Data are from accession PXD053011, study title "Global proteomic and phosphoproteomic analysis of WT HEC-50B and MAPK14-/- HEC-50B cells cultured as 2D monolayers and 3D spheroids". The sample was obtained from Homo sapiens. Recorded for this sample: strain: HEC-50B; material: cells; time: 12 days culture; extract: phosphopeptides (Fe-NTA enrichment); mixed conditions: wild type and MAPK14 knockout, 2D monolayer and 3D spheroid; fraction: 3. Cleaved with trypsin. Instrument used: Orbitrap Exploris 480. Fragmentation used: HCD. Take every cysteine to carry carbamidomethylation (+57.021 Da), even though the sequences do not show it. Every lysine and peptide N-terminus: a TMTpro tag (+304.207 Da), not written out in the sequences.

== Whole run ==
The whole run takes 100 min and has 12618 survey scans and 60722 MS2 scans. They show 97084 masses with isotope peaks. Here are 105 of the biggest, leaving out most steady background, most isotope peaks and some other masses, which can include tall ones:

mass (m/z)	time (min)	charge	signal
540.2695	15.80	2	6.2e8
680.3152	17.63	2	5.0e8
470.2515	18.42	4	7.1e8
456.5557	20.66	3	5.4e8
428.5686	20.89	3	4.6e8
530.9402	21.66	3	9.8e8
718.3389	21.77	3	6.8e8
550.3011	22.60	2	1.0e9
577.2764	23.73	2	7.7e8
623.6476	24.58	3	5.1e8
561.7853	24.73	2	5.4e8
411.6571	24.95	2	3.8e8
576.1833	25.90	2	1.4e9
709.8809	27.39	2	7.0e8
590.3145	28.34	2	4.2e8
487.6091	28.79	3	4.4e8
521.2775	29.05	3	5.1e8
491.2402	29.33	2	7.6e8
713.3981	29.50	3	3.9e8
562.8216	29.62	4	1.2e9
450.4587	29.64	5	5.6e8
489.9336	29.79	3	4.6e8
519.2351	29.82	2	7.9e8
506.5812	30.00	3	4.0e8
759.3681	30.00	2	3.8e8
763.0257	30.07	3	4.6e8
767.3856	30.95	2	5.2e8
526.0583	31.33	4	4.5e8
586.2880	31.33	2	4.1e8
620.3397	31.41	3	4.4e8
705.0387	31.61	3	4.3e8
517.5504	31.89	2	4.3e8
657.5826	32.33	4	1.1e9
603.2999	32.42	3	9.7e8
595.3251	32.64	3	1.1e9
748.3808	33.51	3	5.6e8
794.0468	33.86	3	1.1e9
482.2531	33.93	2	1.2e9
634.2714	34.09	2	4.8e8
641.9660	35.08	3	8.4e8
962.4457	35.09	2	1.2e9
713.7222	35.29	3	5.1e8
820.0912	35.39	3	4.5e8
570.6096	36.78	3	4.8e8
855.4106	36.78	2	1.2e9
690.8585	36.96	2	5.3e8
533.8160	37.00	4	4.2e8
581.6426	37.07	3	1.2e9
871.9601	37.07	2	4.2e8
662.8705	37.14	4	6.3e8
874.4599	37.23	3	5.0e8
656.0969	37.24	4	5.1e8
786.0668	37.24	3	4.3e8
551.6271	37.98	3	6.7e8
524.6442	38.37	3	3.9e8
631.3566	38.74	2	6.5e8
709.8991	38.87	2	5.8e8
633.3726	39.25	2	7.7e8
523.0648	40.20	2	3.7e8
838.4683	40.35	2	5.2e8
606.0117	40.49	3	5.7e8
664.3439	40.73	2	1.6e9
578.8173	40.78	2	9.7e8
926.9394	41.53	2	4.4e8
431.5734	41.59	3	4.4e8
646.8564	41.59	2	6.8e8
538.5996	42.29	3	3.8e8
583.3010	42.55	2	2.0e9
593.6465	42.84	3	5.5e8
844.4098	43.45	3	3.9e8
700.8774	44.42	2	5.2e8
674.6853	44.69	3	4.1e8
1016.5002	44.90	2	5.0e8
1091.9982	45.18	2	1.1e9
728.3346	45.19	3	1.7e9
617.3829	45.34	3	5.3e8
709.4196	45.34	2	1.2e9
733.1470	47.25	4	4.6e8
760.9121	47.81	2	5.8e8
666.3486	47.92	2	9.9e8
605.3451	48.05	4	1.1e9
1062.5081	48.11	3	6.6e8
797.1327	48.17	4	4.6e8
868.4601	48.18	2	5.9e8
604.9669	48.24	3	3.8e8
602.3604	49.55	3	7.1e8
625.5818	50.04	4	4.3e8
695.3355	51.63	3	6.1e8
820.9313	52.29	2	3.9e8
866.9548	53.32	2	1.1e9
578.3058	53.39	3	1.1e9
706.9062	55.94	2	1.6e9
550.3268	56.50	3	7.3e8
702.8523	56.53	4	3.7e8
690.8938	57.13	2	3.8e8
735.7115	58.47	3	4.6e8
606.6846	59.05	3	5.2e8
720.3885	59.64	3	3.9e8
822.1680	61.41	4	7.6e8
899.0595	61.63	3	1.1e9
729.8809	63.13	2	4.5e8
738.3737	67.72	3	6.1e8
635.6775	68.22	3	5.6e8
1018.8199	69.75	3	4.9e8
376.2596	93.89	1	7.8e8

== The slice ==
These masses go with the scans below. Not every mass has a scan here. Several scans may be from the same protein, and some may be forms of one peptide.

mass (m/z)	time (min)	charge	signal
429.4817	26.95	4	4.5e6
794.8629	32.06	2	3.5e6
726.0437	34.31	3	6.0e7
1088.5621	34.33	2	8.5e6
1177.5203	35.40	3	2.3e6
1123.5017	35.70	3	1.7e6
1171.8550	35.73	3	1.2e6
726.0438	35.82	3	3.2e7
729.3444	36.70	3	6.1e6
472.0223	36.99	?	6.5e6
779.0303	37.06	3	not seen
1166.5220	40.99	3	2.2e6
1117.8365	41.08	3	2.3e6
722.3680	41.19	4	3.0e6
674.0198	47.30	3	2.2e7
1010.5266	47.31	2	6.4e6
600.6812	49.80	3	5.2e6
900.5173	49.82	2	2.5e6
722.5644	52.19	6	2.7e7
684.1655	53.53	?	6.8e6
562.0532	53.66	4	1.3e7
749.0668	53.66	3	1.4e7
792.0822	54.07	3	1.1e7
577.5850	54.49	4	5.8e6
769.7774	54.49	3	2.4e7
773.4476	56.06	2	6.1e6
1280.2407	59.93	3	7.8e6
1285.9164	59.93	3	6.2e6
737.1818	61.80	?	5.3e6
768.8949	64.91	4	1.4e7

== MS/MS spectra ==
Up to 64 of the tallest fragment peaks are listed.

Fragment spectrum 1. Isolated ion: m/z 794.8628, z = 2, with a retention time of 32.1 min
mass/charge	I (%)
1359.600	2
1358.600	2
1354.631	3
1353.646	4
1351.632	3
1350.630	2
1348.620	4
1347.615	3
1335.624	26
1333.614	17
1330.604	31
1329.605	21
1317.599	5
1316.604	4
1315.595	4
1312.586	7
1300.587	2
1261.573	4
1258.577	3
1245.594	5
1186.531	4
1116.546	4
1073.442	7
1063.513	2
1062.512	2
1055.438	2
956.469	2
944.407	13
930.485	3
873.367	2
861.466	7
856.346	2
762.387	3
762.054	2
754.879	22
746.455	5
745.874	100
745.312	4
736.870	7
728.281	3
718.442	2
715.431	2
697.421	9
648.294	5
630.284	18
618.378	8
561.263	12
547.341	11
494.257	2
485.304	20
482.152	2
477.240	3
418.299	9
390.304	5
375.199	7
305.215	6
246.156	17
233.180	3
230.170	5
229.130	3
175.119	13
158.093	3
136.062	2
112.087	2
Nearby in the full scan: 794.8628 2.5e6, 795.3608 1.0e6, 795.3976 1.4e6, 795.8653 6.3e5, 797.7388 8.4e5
Explained peaks: 175.119 (y1), 246.156 (y2), 375.199 (y3), 561.263 (y5), 418.299 (b1), 547.341 (b2), 618.378 (b3), 861.466 (b5), 158.093 (y1-NH3), 229.130 (y2-NH3), 630.284 (y6-H3PO4), 745.312 (y7-H3PO4), 873.367 (y8-H3PO4), 944.407 (y9-H3PO4), 1073.442 (y10-H3PO4), 930.485 (b6-H3PO4), 1116.546 (b8-H3PO4), 1245.594 (b9-H3PO4), 390.304 (a1), 745.874 (p-H3PO4(2+)), 112.087 (Imm-R-NH3), 305.215 (intact tag)
Potential peptides:
- LEAQDS(+79.97)GEEAR (confident)
From: Protein ELYS (AHCTF1, Q8WYP5)

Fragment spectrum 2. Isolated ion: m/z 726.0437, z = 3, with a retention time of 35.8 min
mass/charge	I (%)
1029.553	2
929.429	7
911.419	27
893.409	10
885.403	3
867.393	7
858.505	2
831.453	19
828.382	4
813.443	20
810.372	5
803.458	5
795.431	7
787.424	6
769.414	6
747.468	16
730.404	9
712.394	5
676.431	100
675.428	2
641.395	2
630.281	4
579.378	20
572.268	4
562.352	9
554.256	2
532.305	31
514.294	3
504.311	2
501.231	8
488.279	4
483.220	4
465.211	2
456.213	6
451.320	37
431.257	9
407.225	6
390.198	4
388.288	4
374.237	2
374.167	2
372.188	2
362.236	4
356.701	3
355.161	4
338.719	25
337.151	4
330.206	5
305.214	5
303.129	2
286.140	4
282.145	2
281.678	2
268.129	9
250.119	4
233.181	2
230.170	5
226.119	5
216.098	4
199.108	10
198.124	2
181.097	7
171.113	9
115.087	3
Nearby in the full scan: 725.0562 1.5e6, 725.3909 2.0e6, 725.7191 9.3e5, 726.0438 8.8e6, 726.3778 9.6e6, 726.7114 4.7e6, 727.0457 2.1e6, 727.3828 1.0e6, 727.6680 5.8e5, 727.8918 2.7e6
Explained peaks: 451.320 (y1), 579.378 (y2), 676.431 (y3), 338.719 (y3(2+)), 747.468 (y4), 374.237 (y4(2+)), 362.236 (b1), 630.281 (b3), 828.382 (b5), 929.429 (b6), 562.352 (y2-NH3), 281.678 (y2-NH3(2+)), 330.206 (y3-NH3(2+)), 858.505 (y5-NH3), 431.257 (b2-H3PO4), 532.305 (b3-H3PO4), 730.404 (b5-H3PO4), 810.372 (b5-H2O), 831.453 (b6-H3PO4), 911.419 (b6-H2O), 1029.553 (b8-H3PO4), 171.113 (internal TP-CO), 181.097 (internal TP-H2O), 198.124 (internal PQ-CO), 199.108 (internal TP), 216.098 (internal SQ), 226.119 (internal PQ), 268.129 (internal PTS-H2O), 286.140 (internal PTS), 303.129 (internal SSQ), 374.167 (internal SSQA), 501.231 (internal PTSSQ), 572.268 (internal PTSSQA), 305.214 (intact tag)
Potential peptides:
- GS(+79.97)TPTTPTSSQAPQK (tentative)
- GST(+79.97)PTTPTSSQAPQK (tentative)
Too few site-determining ions to place the modification firmly.
From: Nuclear pore complex protein Nup214 (NUP214, P35658)

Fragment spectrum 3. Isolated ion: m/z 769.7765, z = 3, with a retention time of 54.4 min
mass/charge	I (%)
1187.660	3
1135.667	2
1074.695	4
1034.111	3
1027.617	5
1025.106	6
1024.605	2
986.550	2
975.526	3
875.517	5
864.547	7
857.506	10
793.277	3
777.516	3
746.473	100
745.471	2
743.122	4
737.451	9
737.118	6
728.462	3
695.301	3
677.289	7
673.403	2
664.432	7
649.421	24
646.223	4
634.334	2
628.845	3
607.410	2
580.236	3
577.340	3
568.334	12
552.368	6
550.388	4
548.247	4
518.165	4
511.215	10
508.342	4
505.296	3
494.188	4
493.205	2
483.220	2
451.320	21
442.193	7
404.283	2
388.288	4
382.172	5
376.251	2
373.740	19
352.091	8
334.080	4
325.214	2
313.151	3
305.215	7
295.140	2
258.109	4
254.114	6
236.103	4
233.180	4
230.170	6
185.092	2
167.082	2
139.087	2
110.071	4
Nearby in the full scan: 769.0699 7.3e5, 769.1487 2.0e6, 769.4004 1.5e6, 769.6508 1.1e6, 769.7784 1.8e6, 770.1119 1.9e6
Explained peaks: 451.320 (y1), 550.388 (y2), 664.432 (y3), 777.516 (y4), 864.547 (y5), 376.251 (b1), 505.296 (b2), 634.334 (b3), 1135.667 (b5-H3PO4), 568.334 (b5-H3PO4(2+)), 673.403 (b7-H3PO4(2+)), 737.118 (p-H3PO4(3+)), 305.215 (intact tag), 737.451 (p-H3PO4(3+) iso1)
Potential peptides:
- AEEKS(+79.97)PISINVK (confident)
From: Cyclin-L1 (CCNL1, Q9UK58)

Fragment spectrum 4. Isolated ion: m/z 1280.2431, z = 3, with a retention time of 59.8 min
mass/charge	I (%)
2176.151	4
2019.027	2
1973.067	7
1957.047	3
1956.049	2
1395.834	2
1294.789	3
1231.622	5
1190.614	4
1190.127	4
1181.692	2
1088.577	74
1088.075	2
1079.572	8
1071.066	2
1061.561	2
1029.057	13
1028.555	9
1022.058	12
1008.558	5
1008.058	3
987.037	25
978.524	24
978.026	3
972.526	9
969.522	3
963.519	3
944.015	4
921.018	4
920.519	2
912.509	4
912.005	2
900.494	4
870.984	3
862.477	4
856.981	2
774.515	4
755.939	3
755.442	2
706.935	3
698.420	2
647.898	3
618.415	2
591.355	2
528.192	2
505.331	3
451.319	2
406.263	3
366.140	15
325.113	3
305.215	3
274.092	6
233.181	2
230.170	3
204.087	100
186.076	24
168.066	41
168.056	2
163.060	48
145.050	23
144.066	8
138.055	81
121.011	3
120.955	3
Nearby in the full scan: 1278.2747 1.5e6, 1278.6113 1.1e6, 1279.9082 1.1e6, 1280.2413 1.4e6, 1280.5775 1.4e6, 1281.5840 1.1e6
Explained peaks: 406.263 (b1), 505.331 (b2), 618.415 (b3), 774.515 (b4), 1181.692 (b7), 591.355 (b7(2+)), 1294.789 (b8), 647.898 (b8(2+)), 1395.834 (b9), 698.420 (b9(2+)), 755.442 (b10(2+)), 870.984 (b13(2+)), 920.519 (b14(2+)), 862.477 (b13-NH3(2+)), 912.005 (b14-NH3(2+)), 138.055 (oxonium HexNAc fragment), 144.066 (oxonium HexNAc fragment), 168.066 (oxonium HexNAc-2H2O), 186.076 (oxonium HexNAc-H2O), 204.087 (oxonium HexNAc), 366.140 (oxonium HexHexNAc), 528.192 (oxonium Hex2HexNAc), 987.037 (Y0(2+)), 1088.577 (Y1(2+)), 1190.127 (Y2(2+)), 1973.067 (Y0), 2176.151 (Y1), 305.215 (intact tag), 755.939 (b10(2+) iso1), 912.509 (b14-NH3(2+) iso1), 921.018 (b14(2+) iso1)
Potential peptides:
- TVIRPFYLTNSSGVD with an N-glycan of about 1865 Da, composition not settled, taking the precursor as the M+1 isotope peak (fairly confident)
From: Galectin-3-binding protein (LGALS3BP, Q08380)

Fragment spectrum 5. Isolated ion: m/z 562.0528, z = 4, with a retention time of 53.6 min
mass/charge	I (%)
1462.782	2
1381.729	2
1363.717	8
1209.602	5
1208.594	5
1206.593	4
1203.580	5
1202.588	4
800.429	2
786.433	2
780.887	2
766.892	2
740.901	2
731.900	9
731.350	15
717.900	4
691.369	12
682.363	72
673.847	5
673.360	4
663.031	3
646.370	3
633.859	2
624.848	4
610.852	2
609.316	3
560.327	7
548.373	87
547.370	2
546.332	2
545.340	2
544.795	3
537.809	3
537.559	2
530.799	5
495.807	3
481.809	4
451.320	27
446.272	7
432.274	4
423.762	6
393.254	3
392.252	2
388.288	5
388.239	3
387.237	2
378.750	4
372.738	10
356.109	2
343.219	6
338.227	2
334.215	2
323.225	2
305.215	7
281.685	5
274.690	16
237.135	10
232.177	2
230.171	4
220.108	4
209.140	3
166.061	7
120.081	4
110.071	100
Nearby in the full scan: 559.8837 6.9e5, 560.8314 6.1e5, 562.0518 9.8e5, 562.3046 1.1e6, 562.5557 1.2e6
Explained peaks: 451.320 (y1), 548.373 (y2), 274.690 (y2(2+)), 343.219 (y3(2+)), 281.685 (b2(2+)), 338.227 (b3(2+)), 544.795 (b6(2+)), 609.316 (b7(2+)), 731.350 (b9(2+)), 780.887 (b10(2+)), 545.340 (b2-NH3), 372.738 (b4-H3PO4(2+)), 446.272 (b5-H3PO4(2+)), 495.807 (b6-H3PO4(2+)), 560.327 (b7-H3PO4(2+)), 624.848 (b8-H3PO4(2+)), 1363.717 (b9-H3PO4), 682.363 (b9-H3PO4(2+)), 1462.782 (b10-H3PO4), 731.900 (b10-H3PO4(2+)), 800.429 (b11-H3PO4(2+)), 537.559 (p-H3PO4(4+)), 209.140 (internal VH-CO), 237.135 (internal VH), 110.071 (Imm-H), 120.081 (Imm-F), 305.215 (intact tag), 537.809 (p-H3PO4(4+) iso1)
Potential peptides:
- TRIS(+79.97)FVEEDVHPK (confident)
From: Protein ELYS (AHCTF1, Q8WYP5)

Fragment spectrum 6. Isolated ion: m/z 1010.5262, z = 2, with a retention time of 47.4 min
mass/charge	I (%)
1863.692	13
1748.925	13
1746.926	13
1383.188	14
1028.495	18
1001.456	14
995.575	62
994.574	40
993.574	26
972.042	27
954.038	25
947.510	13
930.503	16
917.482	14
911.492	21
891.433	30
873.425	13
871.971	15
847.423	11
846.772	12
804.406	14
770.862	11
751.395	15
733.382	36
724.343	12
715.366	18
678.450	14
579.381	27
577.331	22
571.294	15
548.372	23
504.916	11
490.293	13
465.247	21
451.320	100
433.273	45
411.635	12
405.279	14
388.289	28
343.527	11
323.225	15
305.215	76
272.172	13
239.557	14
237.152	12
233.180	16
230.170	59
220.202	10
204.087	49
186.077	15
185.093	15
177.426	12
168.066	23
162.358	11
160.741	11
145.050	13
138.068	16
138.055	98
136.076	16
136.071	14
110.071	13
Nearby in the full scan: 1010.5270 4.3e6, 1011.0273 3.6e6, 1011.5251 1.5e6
Explained peaks: 451.320 (y1), 579.381 (y2), 678.450 (y3), 433.273 (b1), 490.293 (b2), 577.331 (b3), 751.395 (b5), 947.510 (b7), 733.382 (b5-H2O), 930.503 (b7-NH3), 405.279 (a1), 305.215 (intact tag)
Potential peptides:
- QGSSSPVPS(+79.97)MVQK (leaning)
- QGSSS(+79.97)PVPSMVQK (doubtful)
- QGSS(+79.97)SPVPSMVQK (doubtful)
Too few site-determining ions to place the modification firmly.
From: Nuclear pore complex protein Nup214 (NUP214, P35658)

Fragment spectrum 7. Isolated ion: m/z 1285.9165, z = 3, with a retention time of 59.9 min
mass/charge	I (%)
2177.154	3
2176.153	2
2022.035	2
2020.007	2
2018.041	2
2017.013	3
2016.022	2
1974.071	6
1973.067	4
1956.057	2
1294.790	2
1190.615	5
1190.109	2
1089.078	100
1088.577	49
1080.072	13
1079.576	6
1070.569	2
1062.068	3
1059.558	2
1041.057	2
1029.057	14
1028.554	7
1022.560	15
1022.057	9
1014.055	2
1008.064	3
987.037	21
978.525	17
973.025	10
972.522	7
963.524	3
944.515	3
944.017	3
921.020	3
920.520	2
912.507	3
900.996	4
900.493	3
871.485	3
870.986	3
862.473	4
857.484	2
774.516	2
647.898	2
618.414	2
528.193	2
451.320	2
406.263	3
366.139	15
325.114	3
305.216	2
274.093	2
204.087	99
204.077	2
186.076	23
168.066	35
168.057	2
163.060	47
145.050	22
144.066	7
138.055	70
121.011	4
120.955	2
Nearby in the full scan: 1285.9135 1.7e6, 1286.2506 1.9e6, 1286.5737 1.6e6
Explained peaks: 406.263 (b1), 618.414 (b3), 774.516 (b4), 1294.790 (b8), 647.898 (b8(2+)), 870.986 (b13(2+)), 920.520 (b14(2+)), 862.473 (b13-NH3(2+)), 138.055 (oxonium HexNAc fragment), 144.066 (oxonium HexNAc fragment), 168.066 (oxonium HexNAc-2H2O), 186.076 (oxonium HexNAc-H2O), 204.087 (oxonium HexNAc), 274.093 (oxonium NeuAc-H2O), 366.139 (oxonium HexHexNAc), 528.193 (oxonium Hex2HexNAc), 987.037 (Y0(2+)), 1088.577 (Y1(2+)), 1190.109 (Y2(2+)), 1973.067 (Y0), 2176.153 (Y1), 305.216 (intact tag), 871.485 (b13(2+) iso1), 921.020 (b14(2+) iso1), 1089.078 (Y1(2+) iso1), 1190.615 (Y2(2+) iso1), 1974.071 (Y0 iso1), 2177.154 (Y1 iso1)
Potential peptides:
- TVIRPFYLTNSSGVD carrying about 1882 Da of N-glycan of unsettled composition, taking the precursor as the M+1 isotope peak (fairly confident)
From: Galectin-3-binding protein (LGALS3BP, Q08380)

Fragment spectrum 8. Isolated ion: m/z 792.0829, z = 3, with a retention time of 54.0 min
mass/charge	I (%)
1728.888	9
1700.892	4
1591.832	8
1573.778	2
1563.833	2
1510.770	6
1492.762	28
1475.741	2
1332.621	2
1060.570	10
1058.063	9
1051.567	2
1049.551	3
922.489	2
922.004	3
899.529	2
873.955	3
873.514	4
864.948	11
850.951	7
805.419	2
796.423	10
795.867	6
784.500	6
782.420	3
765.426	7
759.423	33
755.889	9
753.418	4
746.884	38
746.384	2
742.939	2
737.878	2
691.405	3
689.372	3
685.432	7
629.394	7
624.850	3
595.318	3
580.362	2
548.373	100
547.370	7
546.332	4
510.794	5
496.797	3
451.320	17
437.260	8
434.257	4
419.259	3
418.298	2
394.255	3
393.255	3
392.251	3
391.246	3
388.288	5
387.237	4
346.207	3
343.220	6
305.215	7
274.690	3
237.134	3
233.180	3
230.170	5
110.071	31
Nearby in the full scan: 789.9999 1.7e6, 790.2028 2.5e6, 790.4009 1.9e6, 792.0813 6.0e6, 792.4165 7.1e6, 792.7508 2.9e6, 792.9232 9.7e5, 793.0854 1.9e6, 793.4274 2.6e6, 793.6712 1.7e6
Compared with scan 5, the neutral mass is about 129.04 Da heavier. Shared peaks include that scan's y1, y2, y2(2+) and y3(2+). Shifted by that mass, divided by the ion's charge: that scan's b2(2+) to 346.207 (b3(2+) here), b9(2+) to 795.867 (b10(2+) here).
Explained peaks: 451.320 (y1), 548.373 (y2), 274.690 (y2(2+)), 685.432 (y3), 343.220 (y3(2+)), 784.500 (y4), 899.529 (y5), 434.257 (b1), 691.405 (b3), 346.207 (b3(2+)), 795.867 (b10(2+)), 922.004 (y13-H3PO4(2+)), 873.514 (b5-H3PO4), 437.260 (b5-H3PO4(2+)), 510.794 (b6-H3PO4(2+)), 624.850 (b8-H3PO4(2+)), 689.372 (b9-H3PO4(2+)), 1492.762 (b10-H3PO4), 746.884 (b10-H3PO4(2+)), 1591.832 (b11-H3PO4), 796.423 (b11-H3PO4(2+)), 1728.888 (b12-H3PO4), 864.948 (b12-H3PO4(2+)), 759.423 (p-H3PO4(3+)), 237.134 (internal VH), 110.071 (Imm-H), 305.215 (intact tag)
Potential peptides:
- ETRIS(+79.97)FVEEDVHPK (confident)
From: Protein ELYS (AHCTF1, Q8WYP5)

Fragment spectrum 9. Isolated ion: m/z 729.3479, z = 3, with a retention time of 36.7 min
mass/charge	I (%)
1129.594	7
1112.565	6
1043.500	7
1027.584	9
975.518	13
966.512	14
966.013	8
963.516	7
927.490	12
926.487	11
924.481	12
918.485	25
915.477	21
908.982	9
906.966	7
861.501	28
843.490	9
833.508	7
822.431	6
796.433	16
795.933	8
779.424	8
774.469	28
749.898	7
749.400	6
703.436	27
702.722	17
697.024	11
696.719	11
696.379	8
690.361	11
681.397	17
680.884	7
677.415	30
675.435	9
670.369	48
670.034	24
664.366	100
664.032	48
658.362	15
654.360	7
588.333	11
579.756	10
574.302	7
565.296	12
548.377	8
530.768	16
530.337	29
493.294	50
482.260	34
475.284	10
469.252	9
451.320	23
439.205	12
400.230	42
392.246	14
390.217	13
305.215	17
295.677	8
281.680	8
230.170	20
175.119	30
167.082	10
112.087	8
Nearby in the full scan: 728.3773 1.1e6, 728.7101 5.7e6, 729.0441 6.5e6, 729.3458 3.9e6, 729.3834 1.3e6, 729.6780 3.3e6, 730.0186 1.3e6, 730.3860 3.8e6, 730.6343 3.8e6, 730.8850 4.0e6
Explained peaks: 175.119 (y1), 400.230 (y3), 439.205 (y7(2+)), 392.246 (b1), 493.294 (b2), 703.436 (b4), 774.469 (b5), 861.501 (b6), 469.252 (y4-H3PO4), 779.424 (y7-H3PO4), 390.217 (y7-H3PO4(2+)), 963.516 (y9-H3PO4), 482.260 (y9-H3PO4(2+)), 475.284 (b2-H2O), 843.490 (b6-H2O), 1027.584 (b8-H3PO4), 675.435 (a4), 833.508 (a6), 112.087 (Imm-R-NH3), 305.215 (intact tag)
Potential peptides:
- STPLASPS(+79.97)PSPGRS(+79.97)PQR (leaning)
- STPLAS(+79.97)PSPSPGRS(+79.97)PQR (doubtful)
Too few site-determining ions to place the modification firmly.
From: Protein ELYS (AHCTF1, Q8WYP5)

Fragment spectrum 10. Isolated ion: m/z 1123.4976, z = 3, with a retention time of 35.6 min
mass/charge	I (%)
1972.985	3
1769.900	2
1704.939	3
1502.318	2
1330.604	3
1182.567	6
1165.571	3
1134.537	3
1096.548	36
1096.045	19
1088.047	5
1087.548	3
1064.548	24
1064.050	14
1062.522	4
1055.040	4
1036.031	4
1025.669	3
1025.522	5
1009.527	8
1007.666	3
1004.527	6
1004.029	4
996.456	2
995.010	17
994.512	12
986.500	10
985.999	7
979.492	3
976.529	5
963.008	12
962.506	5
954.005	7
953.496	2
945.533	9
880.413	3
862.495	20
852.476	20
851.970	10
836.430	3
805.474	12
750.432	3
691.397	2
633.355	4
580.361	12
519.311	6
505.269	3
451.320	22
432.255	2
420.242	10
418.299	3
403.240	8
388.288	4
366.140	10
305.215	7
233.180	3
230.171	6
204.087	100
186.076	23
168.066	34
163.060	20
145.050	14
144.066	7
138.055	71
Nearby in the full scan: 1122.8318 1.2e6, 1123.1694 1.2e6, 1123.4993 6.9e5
Explained peaks: 451.320 (y1), 580.361 (y2), 805.474 (y4), 403.240 (y4(2+)), 862.495 (y5), 1009.527 (y6), 505.269 (y6(2+)), 420.242 (b1), 519.311 (b2), 633.355 (b3), 880.413 (b5), 979.492 (b6), 691.397 (y3-NH3), 945.533 (y6-CH4SO), 1062.522 (b7-CH4SO), 138.055 (oxonium HexNAc fragment), 144.066 (oxonium HexNAc fragment), 168.066 (oxonium HexNAc-2H2O), 186.076 (oxonium HexNAc-H2O), 204.087 (oxonium HexNAc), 366.140 (oxonium HexHexNAc), 994.512 (Y0(2+)), 1096.045 (Y1(2+)), 305.215 (intact tag), 995.010 (Y0(2+) iso1), 1096.548 (Y1(2+) iso1)
Potential peptides:
- DVN(+1378.48)CSVM(+15.99)GPQEK as its M+2 isotope (fairly confident)
From: Dipeptidyl peptidase 1 (CTSC, P53634)

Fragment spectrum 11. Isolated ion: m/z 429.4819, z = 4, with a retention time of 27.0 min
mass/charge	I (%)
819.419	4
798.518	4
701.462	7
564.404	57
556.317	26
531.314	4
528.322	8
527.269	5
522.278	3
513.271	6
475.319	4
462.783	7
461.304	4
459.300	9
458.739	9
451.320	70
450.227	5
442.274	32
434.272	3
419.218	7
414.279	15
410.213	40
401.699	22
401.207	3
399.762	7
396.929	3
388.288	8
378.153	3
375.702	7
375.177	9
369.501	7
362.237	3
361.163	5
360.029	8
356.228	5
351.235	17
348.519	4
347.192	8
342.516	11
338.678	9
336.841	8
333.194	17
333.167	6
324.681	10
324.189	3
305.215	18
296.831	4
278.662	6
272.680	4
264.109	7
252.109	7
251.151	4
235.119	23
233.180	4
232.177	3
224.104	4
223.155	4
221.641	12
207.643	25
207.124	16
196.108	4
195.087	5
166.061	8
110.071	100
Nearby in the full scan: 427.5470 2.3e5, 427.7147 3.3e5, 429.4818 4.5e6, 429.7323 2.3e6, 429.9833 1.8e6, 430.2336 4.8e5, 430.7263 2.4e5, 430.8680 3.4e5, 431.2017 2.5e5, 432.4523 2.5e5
Explained peaks: 451.320 (y1), 564.404 (y2), 701.462 (y3), 351.235 (y3(2+)), 798.518 (y4), 399.762 (y4(2+)), 442.274 (b1), 221.641 (b1(2+)), 556.317 (b2), 278.662 (b2(2+)), 347.192 (b3(2+)), 375.702 (b4(2+)), 434.272 (y5-H3PO4(2+)), 462.783 (y6-H3PO4(2+)), 531.314 (y7-H3PO4(2+)), 338.678 (b3-NH3(2+)), 819.419 (b5-H3PO4), 410.213 (b5-H3PO4(2+)), 458.739 (b6-H3PO4(2+)), 527.269 (b7-H3PO4(2+)), 414.279 (a1), 528.322 (a2), 195.087 (internal HG), 207.124 (internal PH-CO), 223.155 (internal HL-CO), 235.119 (internal PH), 251.151 (internal HL), 252.109 (internal NH), 110.071 (Imm-H), 305.215 (intact tag)
Potential peptides:
- HNHGS(+79.97)PHLK (confident)
From: Cyclin-L1 (CCNL1, Q9UK58)

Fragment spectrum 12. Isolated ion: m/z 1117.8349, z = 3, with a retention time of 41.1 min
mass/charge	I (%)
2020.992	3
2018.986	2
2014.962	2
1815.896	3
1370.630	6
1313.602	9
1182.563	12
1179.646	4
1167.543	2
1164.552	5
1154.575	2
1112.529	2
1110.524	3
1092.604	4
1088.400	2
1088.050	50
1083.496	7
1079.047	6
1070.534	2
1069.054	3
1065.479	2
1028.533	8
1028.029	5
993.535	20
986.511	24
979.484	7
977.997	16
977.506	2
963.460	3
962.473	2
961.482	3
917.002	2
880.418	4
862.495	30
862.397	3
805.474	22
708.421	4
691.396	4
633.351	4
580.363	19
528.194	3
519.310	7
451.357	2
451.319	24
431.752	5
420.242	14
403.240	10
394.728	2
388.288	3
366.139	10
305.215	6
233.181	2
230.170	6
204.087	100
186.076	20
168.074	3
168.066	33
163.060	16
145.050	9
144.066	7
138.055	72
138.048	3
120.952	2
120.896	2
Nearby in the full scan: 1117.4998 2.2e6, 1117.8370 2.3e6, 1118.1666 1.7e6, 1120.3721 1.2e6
Explained peaks: 451.319 (y1), 580.363 (y2), 708.421 (y3), 805.474 (y4), 403.240 (y4(2+)), 862.495 (y5), 431.752 (y5(2+)), 993.535 (y6), 1092.604 (y7), 1179.646 (y8), 420.242 (b1), 519.310 (b2), 633.351 (b3), 880.418 (b5), 979.484 (b6), 1110.524 (b7), 1167.543 (b8), 691.396 (y3-NH3), 394.728 (y4-NH3(2+)), 862.397 (b5-H2O), 961.482 (b6-H2O), 138.055 (oxonium HexNAc fragment), 144.066 (oxonium HexNAc fragment), 168.066 (oxonium HexNAc-2H2O), 186.076 (oxonium HexNAc-H2O), 204.087 (oxonium HexNAc), 366.139 (oxonium HexHexNAc), 528.194 (oxonium Hex2HexNAc), 986.511 (Y0(2+)), 1088.050 (Y1(2+)), 305.215 (intact tag)
Potential peptides:
- DVN(+1378.48)CSVMGPQEK as its M+1 isotope (fairly confident)
From: Dipeptidyl peptidase 1 (CTSC, P53634)

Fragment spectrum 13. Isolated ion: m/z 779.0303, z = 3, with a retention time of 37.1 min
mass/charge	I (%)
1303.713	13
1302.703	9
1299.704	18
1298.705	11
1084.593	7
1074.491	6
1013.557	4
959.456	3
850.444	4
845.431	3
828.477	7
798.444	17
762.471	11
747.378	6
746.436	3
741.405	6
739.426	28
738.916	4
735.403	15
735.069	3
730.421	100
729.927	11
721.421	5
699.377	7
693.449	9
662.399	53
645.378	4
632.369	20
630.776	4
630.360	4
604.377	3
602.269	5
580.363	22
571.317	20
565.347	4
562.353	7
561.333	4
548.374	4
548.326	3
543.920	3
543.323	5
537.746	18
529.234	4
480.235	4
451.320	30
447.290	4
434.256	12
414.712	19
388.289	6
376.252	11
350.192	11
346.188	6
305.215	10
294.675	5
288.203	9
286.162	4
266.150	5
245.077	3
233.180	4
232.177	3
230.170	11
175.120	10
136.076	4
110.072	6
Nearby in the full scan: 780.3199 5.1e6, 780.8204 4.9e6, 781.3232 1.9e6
Explained peaks: 451.320 (y1), 580.363 (y2), 693.449 (y3), 434.256 (b1), 571.317 (b2), 286.162 (b2(2+)), 699.377 (b3), 350.192 (b3(2+)), 414.712 (b4(2+)), 959.456 (b5), 480.235 (b5(2+)), 1074.491 (b6), 537.746 (b6(2+)), 602.269 (b7(2+)), 630.776 (b8(2+)), 562.353 (y2-H2O), 762.471 (y4-H3PO4), 529.234 (b6-NH3(2+)), 543.323 (a2), 110.072 (Imm-H), 305.215 (intact tag)
Potential peptides:
- EHQEMDEGSQS(+79.97)LEK (fairly confident)
- EHQEMDEGS(+79.97)QSLEK (doubtful)
Too few site-determining ions to place the modification firmly.
From: Protein ELYS (AHCTF1, Q8WYP5)

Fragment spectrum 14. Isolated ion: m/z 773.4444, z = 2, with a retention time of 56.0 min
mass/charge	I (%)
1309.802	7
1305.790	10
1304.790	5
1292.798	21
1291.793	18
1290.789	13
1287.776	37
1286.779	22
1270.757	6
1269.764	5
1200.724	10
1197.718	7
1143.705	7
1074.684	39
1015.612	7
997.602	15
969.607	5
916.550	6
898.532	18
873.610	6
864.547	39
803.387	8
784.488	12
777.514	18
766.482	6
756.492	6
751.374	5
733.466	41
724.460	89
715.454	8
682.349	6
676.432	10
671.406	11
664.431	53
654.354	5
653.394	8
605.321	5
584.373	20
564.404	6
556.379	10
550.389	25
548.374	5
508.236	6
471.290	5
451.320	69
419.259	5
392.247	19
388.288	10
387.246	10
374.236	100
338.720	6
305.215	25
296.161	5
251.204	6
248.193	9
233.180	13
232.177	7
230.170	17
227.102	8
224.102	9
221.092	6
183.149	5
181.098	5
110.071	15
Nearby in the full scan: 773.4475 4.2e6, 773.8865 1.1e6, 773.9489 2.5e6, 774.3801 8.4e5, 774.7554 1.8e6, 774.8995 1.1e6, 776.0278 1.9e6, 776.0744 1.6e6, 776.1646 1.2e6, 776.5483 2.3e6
Against scan 3, the neutral mass is about 761.43 Da lighter. Recurring here: scan 3's y1, y2, y3, y4 and y5.
Explained peaks: 451.320 (y1), 550.389 (y2), 664.431 (y3), 777.514 (y4), 864.547 (y5), 1074.684 (y7), 682.349 (b3), 471.290 (b2-H3PO4), 584.373 (b3-H3PO4), 671.406 (b4-H3PO4), 751.374 (b4-H2O), 784.488 (b5-H3PO4), 898.532 (b6-H3PO4), 997.602 (b7-H3PO4), 654.354 (a3), 724.460 (p-H3PO4(2+)), 305.215 (intact tag)
Potential peptides:
- S(+79.97)PISINVK (fairly confident)
From: Cyclin-L1 (CCNL1, Q9UK58)

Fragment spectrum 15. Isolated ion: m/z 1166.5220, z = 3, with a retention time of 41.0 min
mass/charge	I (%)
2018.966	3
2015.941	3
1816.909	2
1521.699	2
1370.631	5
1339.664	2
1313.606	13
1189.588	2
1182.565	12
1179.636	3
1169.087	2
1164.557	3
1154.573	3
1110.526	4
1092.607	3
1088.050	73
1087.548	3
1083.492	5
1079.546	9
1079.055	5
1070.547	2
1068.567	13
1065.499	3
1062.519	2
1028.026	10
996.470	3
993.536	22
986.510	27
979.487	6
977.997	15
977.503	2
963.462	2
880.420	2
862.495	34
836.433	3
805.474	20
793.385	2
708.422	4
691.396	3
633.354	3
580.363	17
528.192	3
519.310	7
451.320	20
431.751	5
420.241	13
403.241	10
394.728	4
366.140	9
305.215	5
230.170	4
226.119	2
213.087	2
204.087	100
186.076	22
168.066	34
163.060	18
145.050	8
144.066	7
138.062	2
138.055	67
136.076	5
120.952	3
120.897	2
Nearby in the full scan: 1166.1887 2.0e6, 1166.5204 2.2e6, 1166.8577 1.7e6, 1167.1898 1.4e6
Explained peaks: 451.320 (y1), 580.363 (y2), 708.422 (y3), 805.474 (y4), 403.241 (y4(2+)), 862.495 (y5), 431.751 (y5(2+)), 993.536 (y6), 1092.607 (y7), 1179.636 (y8), 1339.664 (y9), 420.241 (b1), 519.310 (b2), 633.354 (b3), 793.385 (b4), 880.420 (b5), 979.487 (b6), 1110.526 (b7), 1521.699 (b11), 691.396 (y3-NH3), 394.728 (y4-NH3(2+)), 138.055 (oxonium HexNAc fragment), 144.066 (oxonium HexNAc fragment), 168.066 (oxonium HexNAc-2H2O), 186.076 (oxonium HexNAc-H2O), 204.087 (oxonium HexNAc), 366.140 (oxonium HexHexNAc), 528.192 (oxonium Hex2HexNAc), 986.510 (Y0(2+)), 1088.050 (Y1(2+)), 1189.588 (Y2(2+)), 226.119 (internal PQ), 305.215 (intact tag)
Potential peptides:
- DVNCSVMGPQEK, glycosylated (about 1525 Da of glycan, composition uncertain), taking the precursor as the M+1 isotope peak (fairly confident)
From: Dipeptidyl peptidase 1 (CTSC, P53634)

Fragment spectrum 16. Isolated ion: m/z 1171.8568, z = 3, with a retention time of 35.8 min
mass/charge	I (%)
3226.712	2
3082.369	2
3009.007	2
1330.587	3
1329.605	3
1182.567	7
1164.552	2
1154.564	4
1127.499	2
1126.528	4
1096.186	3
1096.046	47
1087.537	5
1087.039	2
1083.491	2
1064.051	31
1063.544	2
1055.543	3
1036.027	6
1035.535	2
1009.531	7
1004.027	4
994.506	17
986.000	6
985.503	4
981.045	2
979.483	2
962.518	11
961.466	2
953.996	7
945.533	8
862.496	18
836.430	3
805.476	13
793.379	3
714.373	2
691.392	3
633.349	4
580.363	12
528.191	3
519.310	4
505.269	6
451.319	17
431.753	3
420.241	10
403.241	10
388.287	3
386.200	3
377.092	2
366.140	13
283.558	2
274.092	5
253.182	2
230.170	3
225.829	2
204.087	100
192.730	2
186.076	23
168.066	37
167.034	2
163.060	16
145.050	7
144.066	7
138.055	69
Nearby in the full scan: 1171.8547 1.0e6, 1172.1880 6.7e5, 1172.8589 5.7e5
Explained peaks: 451.319 (y1), 580.363 (y2), 805.476 (y4), 403.241 (y4(2+)), 862.496 (y5), 431.753 (y5(2+)), 1009.531 (y6), 505.269 (y6(2+)), 420.241 (b1), 519.310 (b2), 633.349 (b3), 793.379 (b4), 979.483 (b6), 1126.528 (b7), 691.392 (y3-NH3), 945.533 (y6-CH4SO), 961.466 (b6-H2O), 138.055 (oxonium HexNAc fragment), 144.066 (oxonium HexNAc fragment), 168.066 (oxonium HexNAc-2H2O), 186.076 (oxonium HexNAc-H2O), 204.087 (oxonium HexNAc), 366.140 (oxonium HexHexNAc), 528.191 (oxonium Hex2HexNAc), 994.506 (Y0(2+)), 1096.046 (Y1(2+))
Potential peptides:
- DVNCSVM(+15.99)GPQEK with an N-glycan of about 1525 Da, composition not settled, taking the precursor as the M+1 isotope peak (fairly confident)
From: Dipeptidyl peptidase 1 (CTSC, P53634)

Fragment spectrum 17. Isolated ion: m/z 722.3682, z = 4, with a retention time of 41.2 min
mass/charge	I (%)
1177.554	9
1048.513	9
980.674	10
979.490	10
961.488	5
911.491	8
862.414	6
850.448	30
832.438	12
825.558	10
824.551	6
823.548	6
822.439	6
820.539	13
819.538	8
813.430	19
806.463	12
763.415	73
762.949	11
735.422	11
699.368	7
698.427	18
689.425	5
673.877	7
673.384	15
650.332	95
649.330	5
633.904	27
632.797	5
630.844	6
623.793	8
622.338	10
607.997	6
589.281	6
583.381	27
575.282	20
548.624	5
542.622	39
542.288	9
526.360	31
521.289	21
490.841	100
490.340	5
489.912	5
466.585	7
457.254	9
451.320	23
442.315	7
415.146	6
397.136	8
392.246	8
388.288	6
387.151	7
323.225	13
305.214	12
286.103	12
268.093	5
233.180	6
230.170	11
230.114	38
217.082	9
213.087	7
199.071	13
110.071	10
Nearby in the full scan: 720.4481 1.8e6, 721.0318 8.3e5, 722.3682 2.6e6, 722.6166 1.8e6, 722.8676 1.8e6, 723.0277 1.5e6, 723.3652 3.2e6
Explained peaks: 451.320 (y1), 442.315 (y2(2+)), 980.674 (y3), 490.841 (y3(2+)), 526.360 (y4(2+)), 583.381 (y5(2+)), 633.904 (y6(2+)), 698.427 (y7(2+)), 762.949 (y8(2+)), 806.463 (y9(2+)), 392.246 (b1), 521.289 (b2), 650.332 (b3), 763.415 (b4), 850.448 (b5), 979.490 (b6), 689.425 (y7-H2O(2+)), 832.438 (b5-H2O), 961.488 (b6-H2O), 1048.513 (b7-H3PO4), 1177.554 (b8-H3PO4), 622.338 (a3), 735.422 (a4), 199.071 (internal SE-H2O), 217.082 (internal SE), 305.214 (intact tag)
Potential peptides:
- SEEISES(+79.97)ESEETNAPKK (confident)
From: Atrophin-1 (ATN1, P54259)

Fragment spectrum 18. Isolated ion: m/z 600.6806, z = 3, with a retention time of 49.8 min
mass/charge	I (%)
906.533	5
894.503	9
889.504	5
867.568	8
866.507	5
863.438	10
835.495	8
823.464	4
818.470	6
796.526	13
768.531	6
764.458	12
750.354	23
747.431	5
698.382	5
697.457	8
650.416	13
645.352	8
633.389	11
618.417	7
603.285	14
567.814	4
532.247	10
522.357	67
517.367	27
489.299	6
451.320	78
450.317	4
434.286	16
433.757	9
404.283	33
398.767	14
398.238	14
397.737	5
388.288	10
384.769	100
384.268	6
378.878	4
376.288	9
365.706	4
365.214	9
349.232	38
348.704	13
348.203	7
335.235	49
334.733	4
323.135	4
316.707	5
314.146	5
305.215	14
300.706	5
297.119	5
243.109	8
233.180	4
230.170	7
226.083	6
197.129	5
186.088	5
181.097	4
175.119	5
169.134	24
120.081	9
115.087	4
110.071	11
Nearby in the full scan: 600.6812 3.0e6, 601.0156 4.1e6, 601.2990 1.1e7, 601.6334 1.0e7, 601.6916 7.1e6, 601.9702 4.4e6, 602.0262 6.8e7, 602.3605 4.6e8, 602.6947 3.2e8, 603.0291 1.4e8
Explained peaks: 451.320 (y1), 522.357 (y2), 650.416 (y3), 764.458 (y4), 835.495 (y5), 906.533 (y6), 404.283 (b1), 517.367 (b2), 698.382 (b3), 894.503 (b5), 633.389 (y3-NH3), 747.431 (y4-NH3), 818.470 (y5-NH3), 889.504 (y6-NH3), 697.457 (b4-H3PO4), 796.526 (b5-H3PO4), 867.568 (b6-H3PO4), 376.288 (a1), 866.507 (a5), 314.146 (internal ANQ), 305.215 (intact tag)
Potential peptides:
- VLT(+79.97)PVAANQAK (confident)
From: Nuclear pore complex protein Nup214 (NUP214, P35658)

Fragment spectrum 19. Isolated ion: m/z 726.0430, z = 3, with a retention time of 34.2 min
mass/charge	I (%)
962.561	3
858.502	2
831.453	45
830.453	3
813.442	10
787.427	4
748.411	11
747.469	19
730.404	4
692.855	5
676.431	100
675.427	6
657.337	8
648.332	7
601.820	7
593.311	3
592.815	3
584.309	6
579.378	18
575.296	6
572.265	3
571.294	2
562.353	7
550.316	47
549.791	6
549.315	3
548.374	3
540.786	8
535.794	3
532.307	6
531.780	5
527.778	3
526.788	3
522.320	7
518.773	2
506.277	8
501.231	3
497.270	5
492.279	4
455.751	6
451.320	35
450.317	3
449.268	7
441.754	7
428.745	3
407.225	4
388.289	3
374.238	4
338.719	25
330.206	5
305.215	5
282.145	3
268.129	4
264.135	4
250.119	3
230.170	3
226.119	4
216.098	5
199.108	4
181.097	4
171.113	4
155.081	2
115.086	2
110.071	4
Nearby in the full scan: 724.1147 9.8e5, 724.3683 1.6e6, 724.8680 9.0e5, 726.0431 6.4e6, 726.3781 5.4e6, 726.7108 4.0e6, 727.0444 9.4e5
Explained peaks: 451.320 (y1), 579.378 (y2), 676.431 (y3), 338.719 (y3(2+)), 747.469 (y4), 374.238 (y4(2+)), 962.561 (y6), 449.268 (b2), 550.316 (b3), 748.411 (b5), 562.353 (y2-NH3), 330.206 (y3-NH3(2+)), 858.502 (y5-NH3), 532.307 (b3-H2O), 730.404 (b5-H2O), 831.453 (b6-H3PO4), 522.320 (a3), 171.113 (internal TP-CO), 181.097 (internal TP-H2O), 199.108 (internal TP), 216.098 (internal SQ), 226.119 (internal PQ), 501.231 (internal PTSSQ), 572.265 (internal PTSSQA), 305.215 (intact tag)
Potential peptides:
- GSTPTT(+79.97)PTSSQAPQK (fairly confident)
- GSTPTTPTS(+79.97)SQAPQK (doubtful)
Too few site-determining ions to place the modification firmly.
From: Nuclear pore complex protein Nup214 (NUP214, P35658)

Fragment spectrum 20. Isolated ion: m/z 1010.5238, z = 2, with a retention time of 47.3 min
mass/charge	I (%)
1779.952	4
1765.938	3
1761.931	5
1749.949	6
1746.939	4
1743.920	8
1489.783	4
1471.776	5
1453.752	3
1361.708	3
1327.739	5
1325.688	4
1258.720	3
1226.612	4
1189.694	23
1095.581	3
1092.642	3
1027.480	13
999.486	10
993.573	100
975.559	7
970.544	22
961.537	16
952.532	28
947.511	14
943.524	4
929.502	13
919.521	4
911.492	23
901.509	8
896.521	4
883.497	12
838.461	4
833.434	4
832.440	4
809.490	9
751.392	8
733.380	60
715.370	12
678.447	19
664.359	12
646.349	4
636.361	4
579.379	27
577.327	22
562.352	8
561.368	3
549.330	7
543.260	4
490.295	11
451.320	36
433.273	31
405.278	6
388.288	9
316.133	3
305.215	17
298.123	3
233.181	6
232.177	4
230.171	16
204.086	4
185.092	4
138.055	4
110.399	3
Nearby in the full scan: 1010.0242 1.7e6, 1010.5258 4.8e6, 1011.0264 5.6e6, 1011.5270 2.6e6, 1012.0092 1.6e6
Explained peaks: 451.320 (y1), 579.379 (y2), 678.447 (y3), 809.490 (y4), 896.521 (y5), 993.573 (y6), 1092.642 (y7), 1189.694 (y8), 433.273 (b1), 490.295 (b2), 577.327 (b3), 664.359 (b4), 1027.480 (b7), 561.368 (y2-H2O), 562.352 (y2-NH3), 975.559 (y6-H2O), 1258.720 (y9-H3PO4), 646.349 (b4-H2O), 733.380 (b5-H3PO4), 929.502 (b7-H3PO4), 405.278 (a1), 549.330 (a3), 636.361 (a4), 999.486 (a7), 961.537 (p-H3PO4(2+)), 185.092 (internal PS), 298.123 (internal PSM-H2O), 316.133 (internal PSM), 543.260 (internal PSMVQ), 305.215 (intact tag)
Potential peptides:
- QGSSS(+79.97)PVPSMVQK (confident)
From: Nuclear pore complex protein Nup214 (NUP214, P35658)

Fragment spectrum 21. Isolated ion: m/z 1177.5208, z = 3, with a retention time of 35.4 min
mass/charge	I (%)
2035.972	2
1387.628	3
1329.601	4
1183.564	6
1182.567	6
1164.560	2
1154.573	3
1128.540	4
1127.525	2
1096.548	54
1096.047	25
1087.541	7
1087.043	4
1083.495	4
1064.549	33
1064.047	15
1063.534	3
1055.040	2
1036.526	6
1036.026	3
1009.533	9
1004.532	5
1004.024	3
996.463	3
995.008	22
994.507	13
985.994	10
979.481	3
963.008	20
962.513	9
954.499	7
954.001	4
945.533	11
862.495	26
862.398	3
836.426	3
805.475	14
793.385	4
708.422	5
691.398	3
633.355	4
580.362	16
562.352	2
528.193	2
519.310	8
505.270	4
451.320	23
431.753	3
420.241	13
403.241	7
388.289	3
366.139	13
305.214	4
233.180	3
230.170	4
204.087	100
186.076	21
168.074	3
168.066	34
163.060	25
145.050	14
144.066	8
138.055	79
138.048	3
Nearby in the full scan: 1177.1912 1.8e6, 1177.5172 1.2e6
Explained peaks: 451.320 (y1), 580.362 (y2), 708.422 (y3), 805.475 (y4), 403.241 (y4(2+)), 862.495 (y5), 431.753 (y5(2+)), 1009.533 (y6), 505.270 (y6(2+)), 420.241 (b1), 519.310 (b2), 633.355 (b3), 793.385 (b4), 979.481 (b6), 562.352 (y2-H2O), 691.398 (y3-NH3), 945.533 (y6-CH4SO), 862.398 (b5-H2O), 138.055 (oxonium HexNAc fragment), 144.066 (oxonium HexNAc fragment), 168.066 (oxonium HexNAc-2H2O), 186.076 (oxonium HexNAc-H2O), 204.087 (oxonium HexNAc), 366.139 (oxonium HexHexNAc), 528.193 (oxonium Hex2HexNAc), 994.507 (Y0(2+)), 1096.047 (Y1(2+)), 305.214 (intact tag), 995.008 (Y0(2+) iso1), 1096.548 (Y1(2+) iso1)
Potential peptides:
- DVN(+1540.53)CSVM(+15.99)GPQEK as its M+2 isotope (fairly confident)
From: Dipeptidyl peptidase 1 (CTSC, P53634)

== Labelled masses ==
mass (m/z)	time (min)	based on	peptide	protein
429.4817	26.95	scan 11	HNHGS(+79.97)PHLK	CCNL1
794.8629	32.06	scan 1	LEAQDS(+79.97)GEEAR	AHCTF1
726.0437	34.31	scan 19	GSTPTT(+79.97)PTSSQAPQK (site uncertain)	NUP214
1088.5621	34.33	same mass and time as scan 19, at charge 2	GSTPTT(+79.97)PTSSQAPQK (site uncertain)	NUP214
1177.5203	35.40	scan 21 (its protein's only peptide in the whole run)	DVN(+1540.53)CSVM(+15.99)GPQEK as its M+2 isotope	CTSC (rests on one peptide)
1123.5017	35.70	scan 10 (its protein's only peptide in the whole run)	DVN(+1378.48)CSVM(+15.99)GPQEK as its M+2 isotope	CTSC (rests on one peptide)
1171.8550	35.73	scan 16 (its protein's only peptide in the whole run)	DVNCSVM(+15.99)GPQEK plus an N-glycan near 1525 Da; its composition is open, taking the precursor as the M+1 isotope peak	CTSC (rests on one peptide)
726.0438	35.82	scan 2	GS(+79.97)TPTTPTSSQAPQK (site uncertain)	NUP214
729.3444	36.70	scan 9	STPLASPS(+79.97)PSPGRS(+79.97)PQR (site uncertain)	AHCTF1
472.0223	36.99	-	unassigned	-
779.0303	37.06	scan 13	EHQEMDEGSQS(+79.97)LEK (site uncertain)	AHCTF1
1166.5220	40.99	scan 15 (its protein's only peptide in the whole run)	DVNCSVMGPQEK, glycosylated (about 1525 Da of glycan, composition uncertain), taking the precursor as the M+1 isotope peak	CTSC (rests on one peptide)
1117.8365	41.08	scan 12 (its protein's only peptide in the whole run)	DVN(+1378.48)CSVMGPQEK as its M+1 isotope	CTSC (rests on one peptide)
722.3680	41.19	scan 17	SEEISES(+79.97)ESEETNAPKK	ATN1
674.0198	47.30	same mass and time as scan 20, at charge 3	QGSSS(+79.97)PVPSMVQK	NUP214
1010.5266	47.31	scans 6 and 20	QGSSS(+79.97)PVPSMVQK	NUP214
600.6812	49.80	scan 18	VLT(+79.97)PVAANQAK	NUP214
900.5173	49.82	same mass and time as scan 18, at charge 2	VLT(+79.97)PVAANQAK	NUP214
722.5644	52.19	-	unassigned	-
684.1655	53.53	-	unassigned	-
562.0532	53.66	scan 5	TRIS(+79.97)FVEEDVHPK	AHCTF1
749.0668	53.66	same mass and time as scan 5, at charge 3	TRIS(+79.97)FVEEDVHPK	AHCTF1
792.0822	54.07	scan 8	ETRIS(+79.97)FVEEDVHPK	AHCTF1
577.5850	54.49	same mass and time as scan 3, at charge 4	AEEKS(+79.97)PISINVK	CCNL1
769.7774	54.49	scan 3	AEEKS(+79.97)PISINVK	CCNL1
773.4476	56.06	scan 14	S(+79.97)PISINVK	CCNL1
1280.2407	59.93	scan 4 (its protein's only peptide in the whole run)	TVIRPFYLTNSSGVD, glycosylated (about 1865 Da of glycan, composition uncertain), taking the precursor as the M+1 isotope peak	LGALS3BP (rests on one peptide)
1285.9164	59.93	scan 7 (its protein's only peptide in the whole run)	TVIRPFYLTNSSGVD plus an N-glycan near 1882 Da; its composition is open, taking the precursor as the M+1 isotope peak	LGALS3BP (rests on one peptide)
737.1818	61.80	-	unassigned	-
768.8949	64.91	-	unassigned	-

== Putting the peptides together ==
- Scans 1, 5, 8, 9 and 13: 5 peptides of Protein ELYS (AHCTF1, Q8WYP5). These scans cover residues 1209-1225, 1228-1241, 1287-1300 and 1528-1538 of its 2266 residues.
- Scans 2, 6, 18, 19 and 20: 3 peptides of Nuclear pore complex protein Nup214 (NUP214, P35658). These scans cover residues 432-446, 653-665 and 1154-1164 of its 2090 residues.
- Scans 3, 11 and 14: 3 peptides of Cyclin-L1 (CCNL1, Q9UK58). These scans cover residues 348-359 and 441-449 of its 526 residues.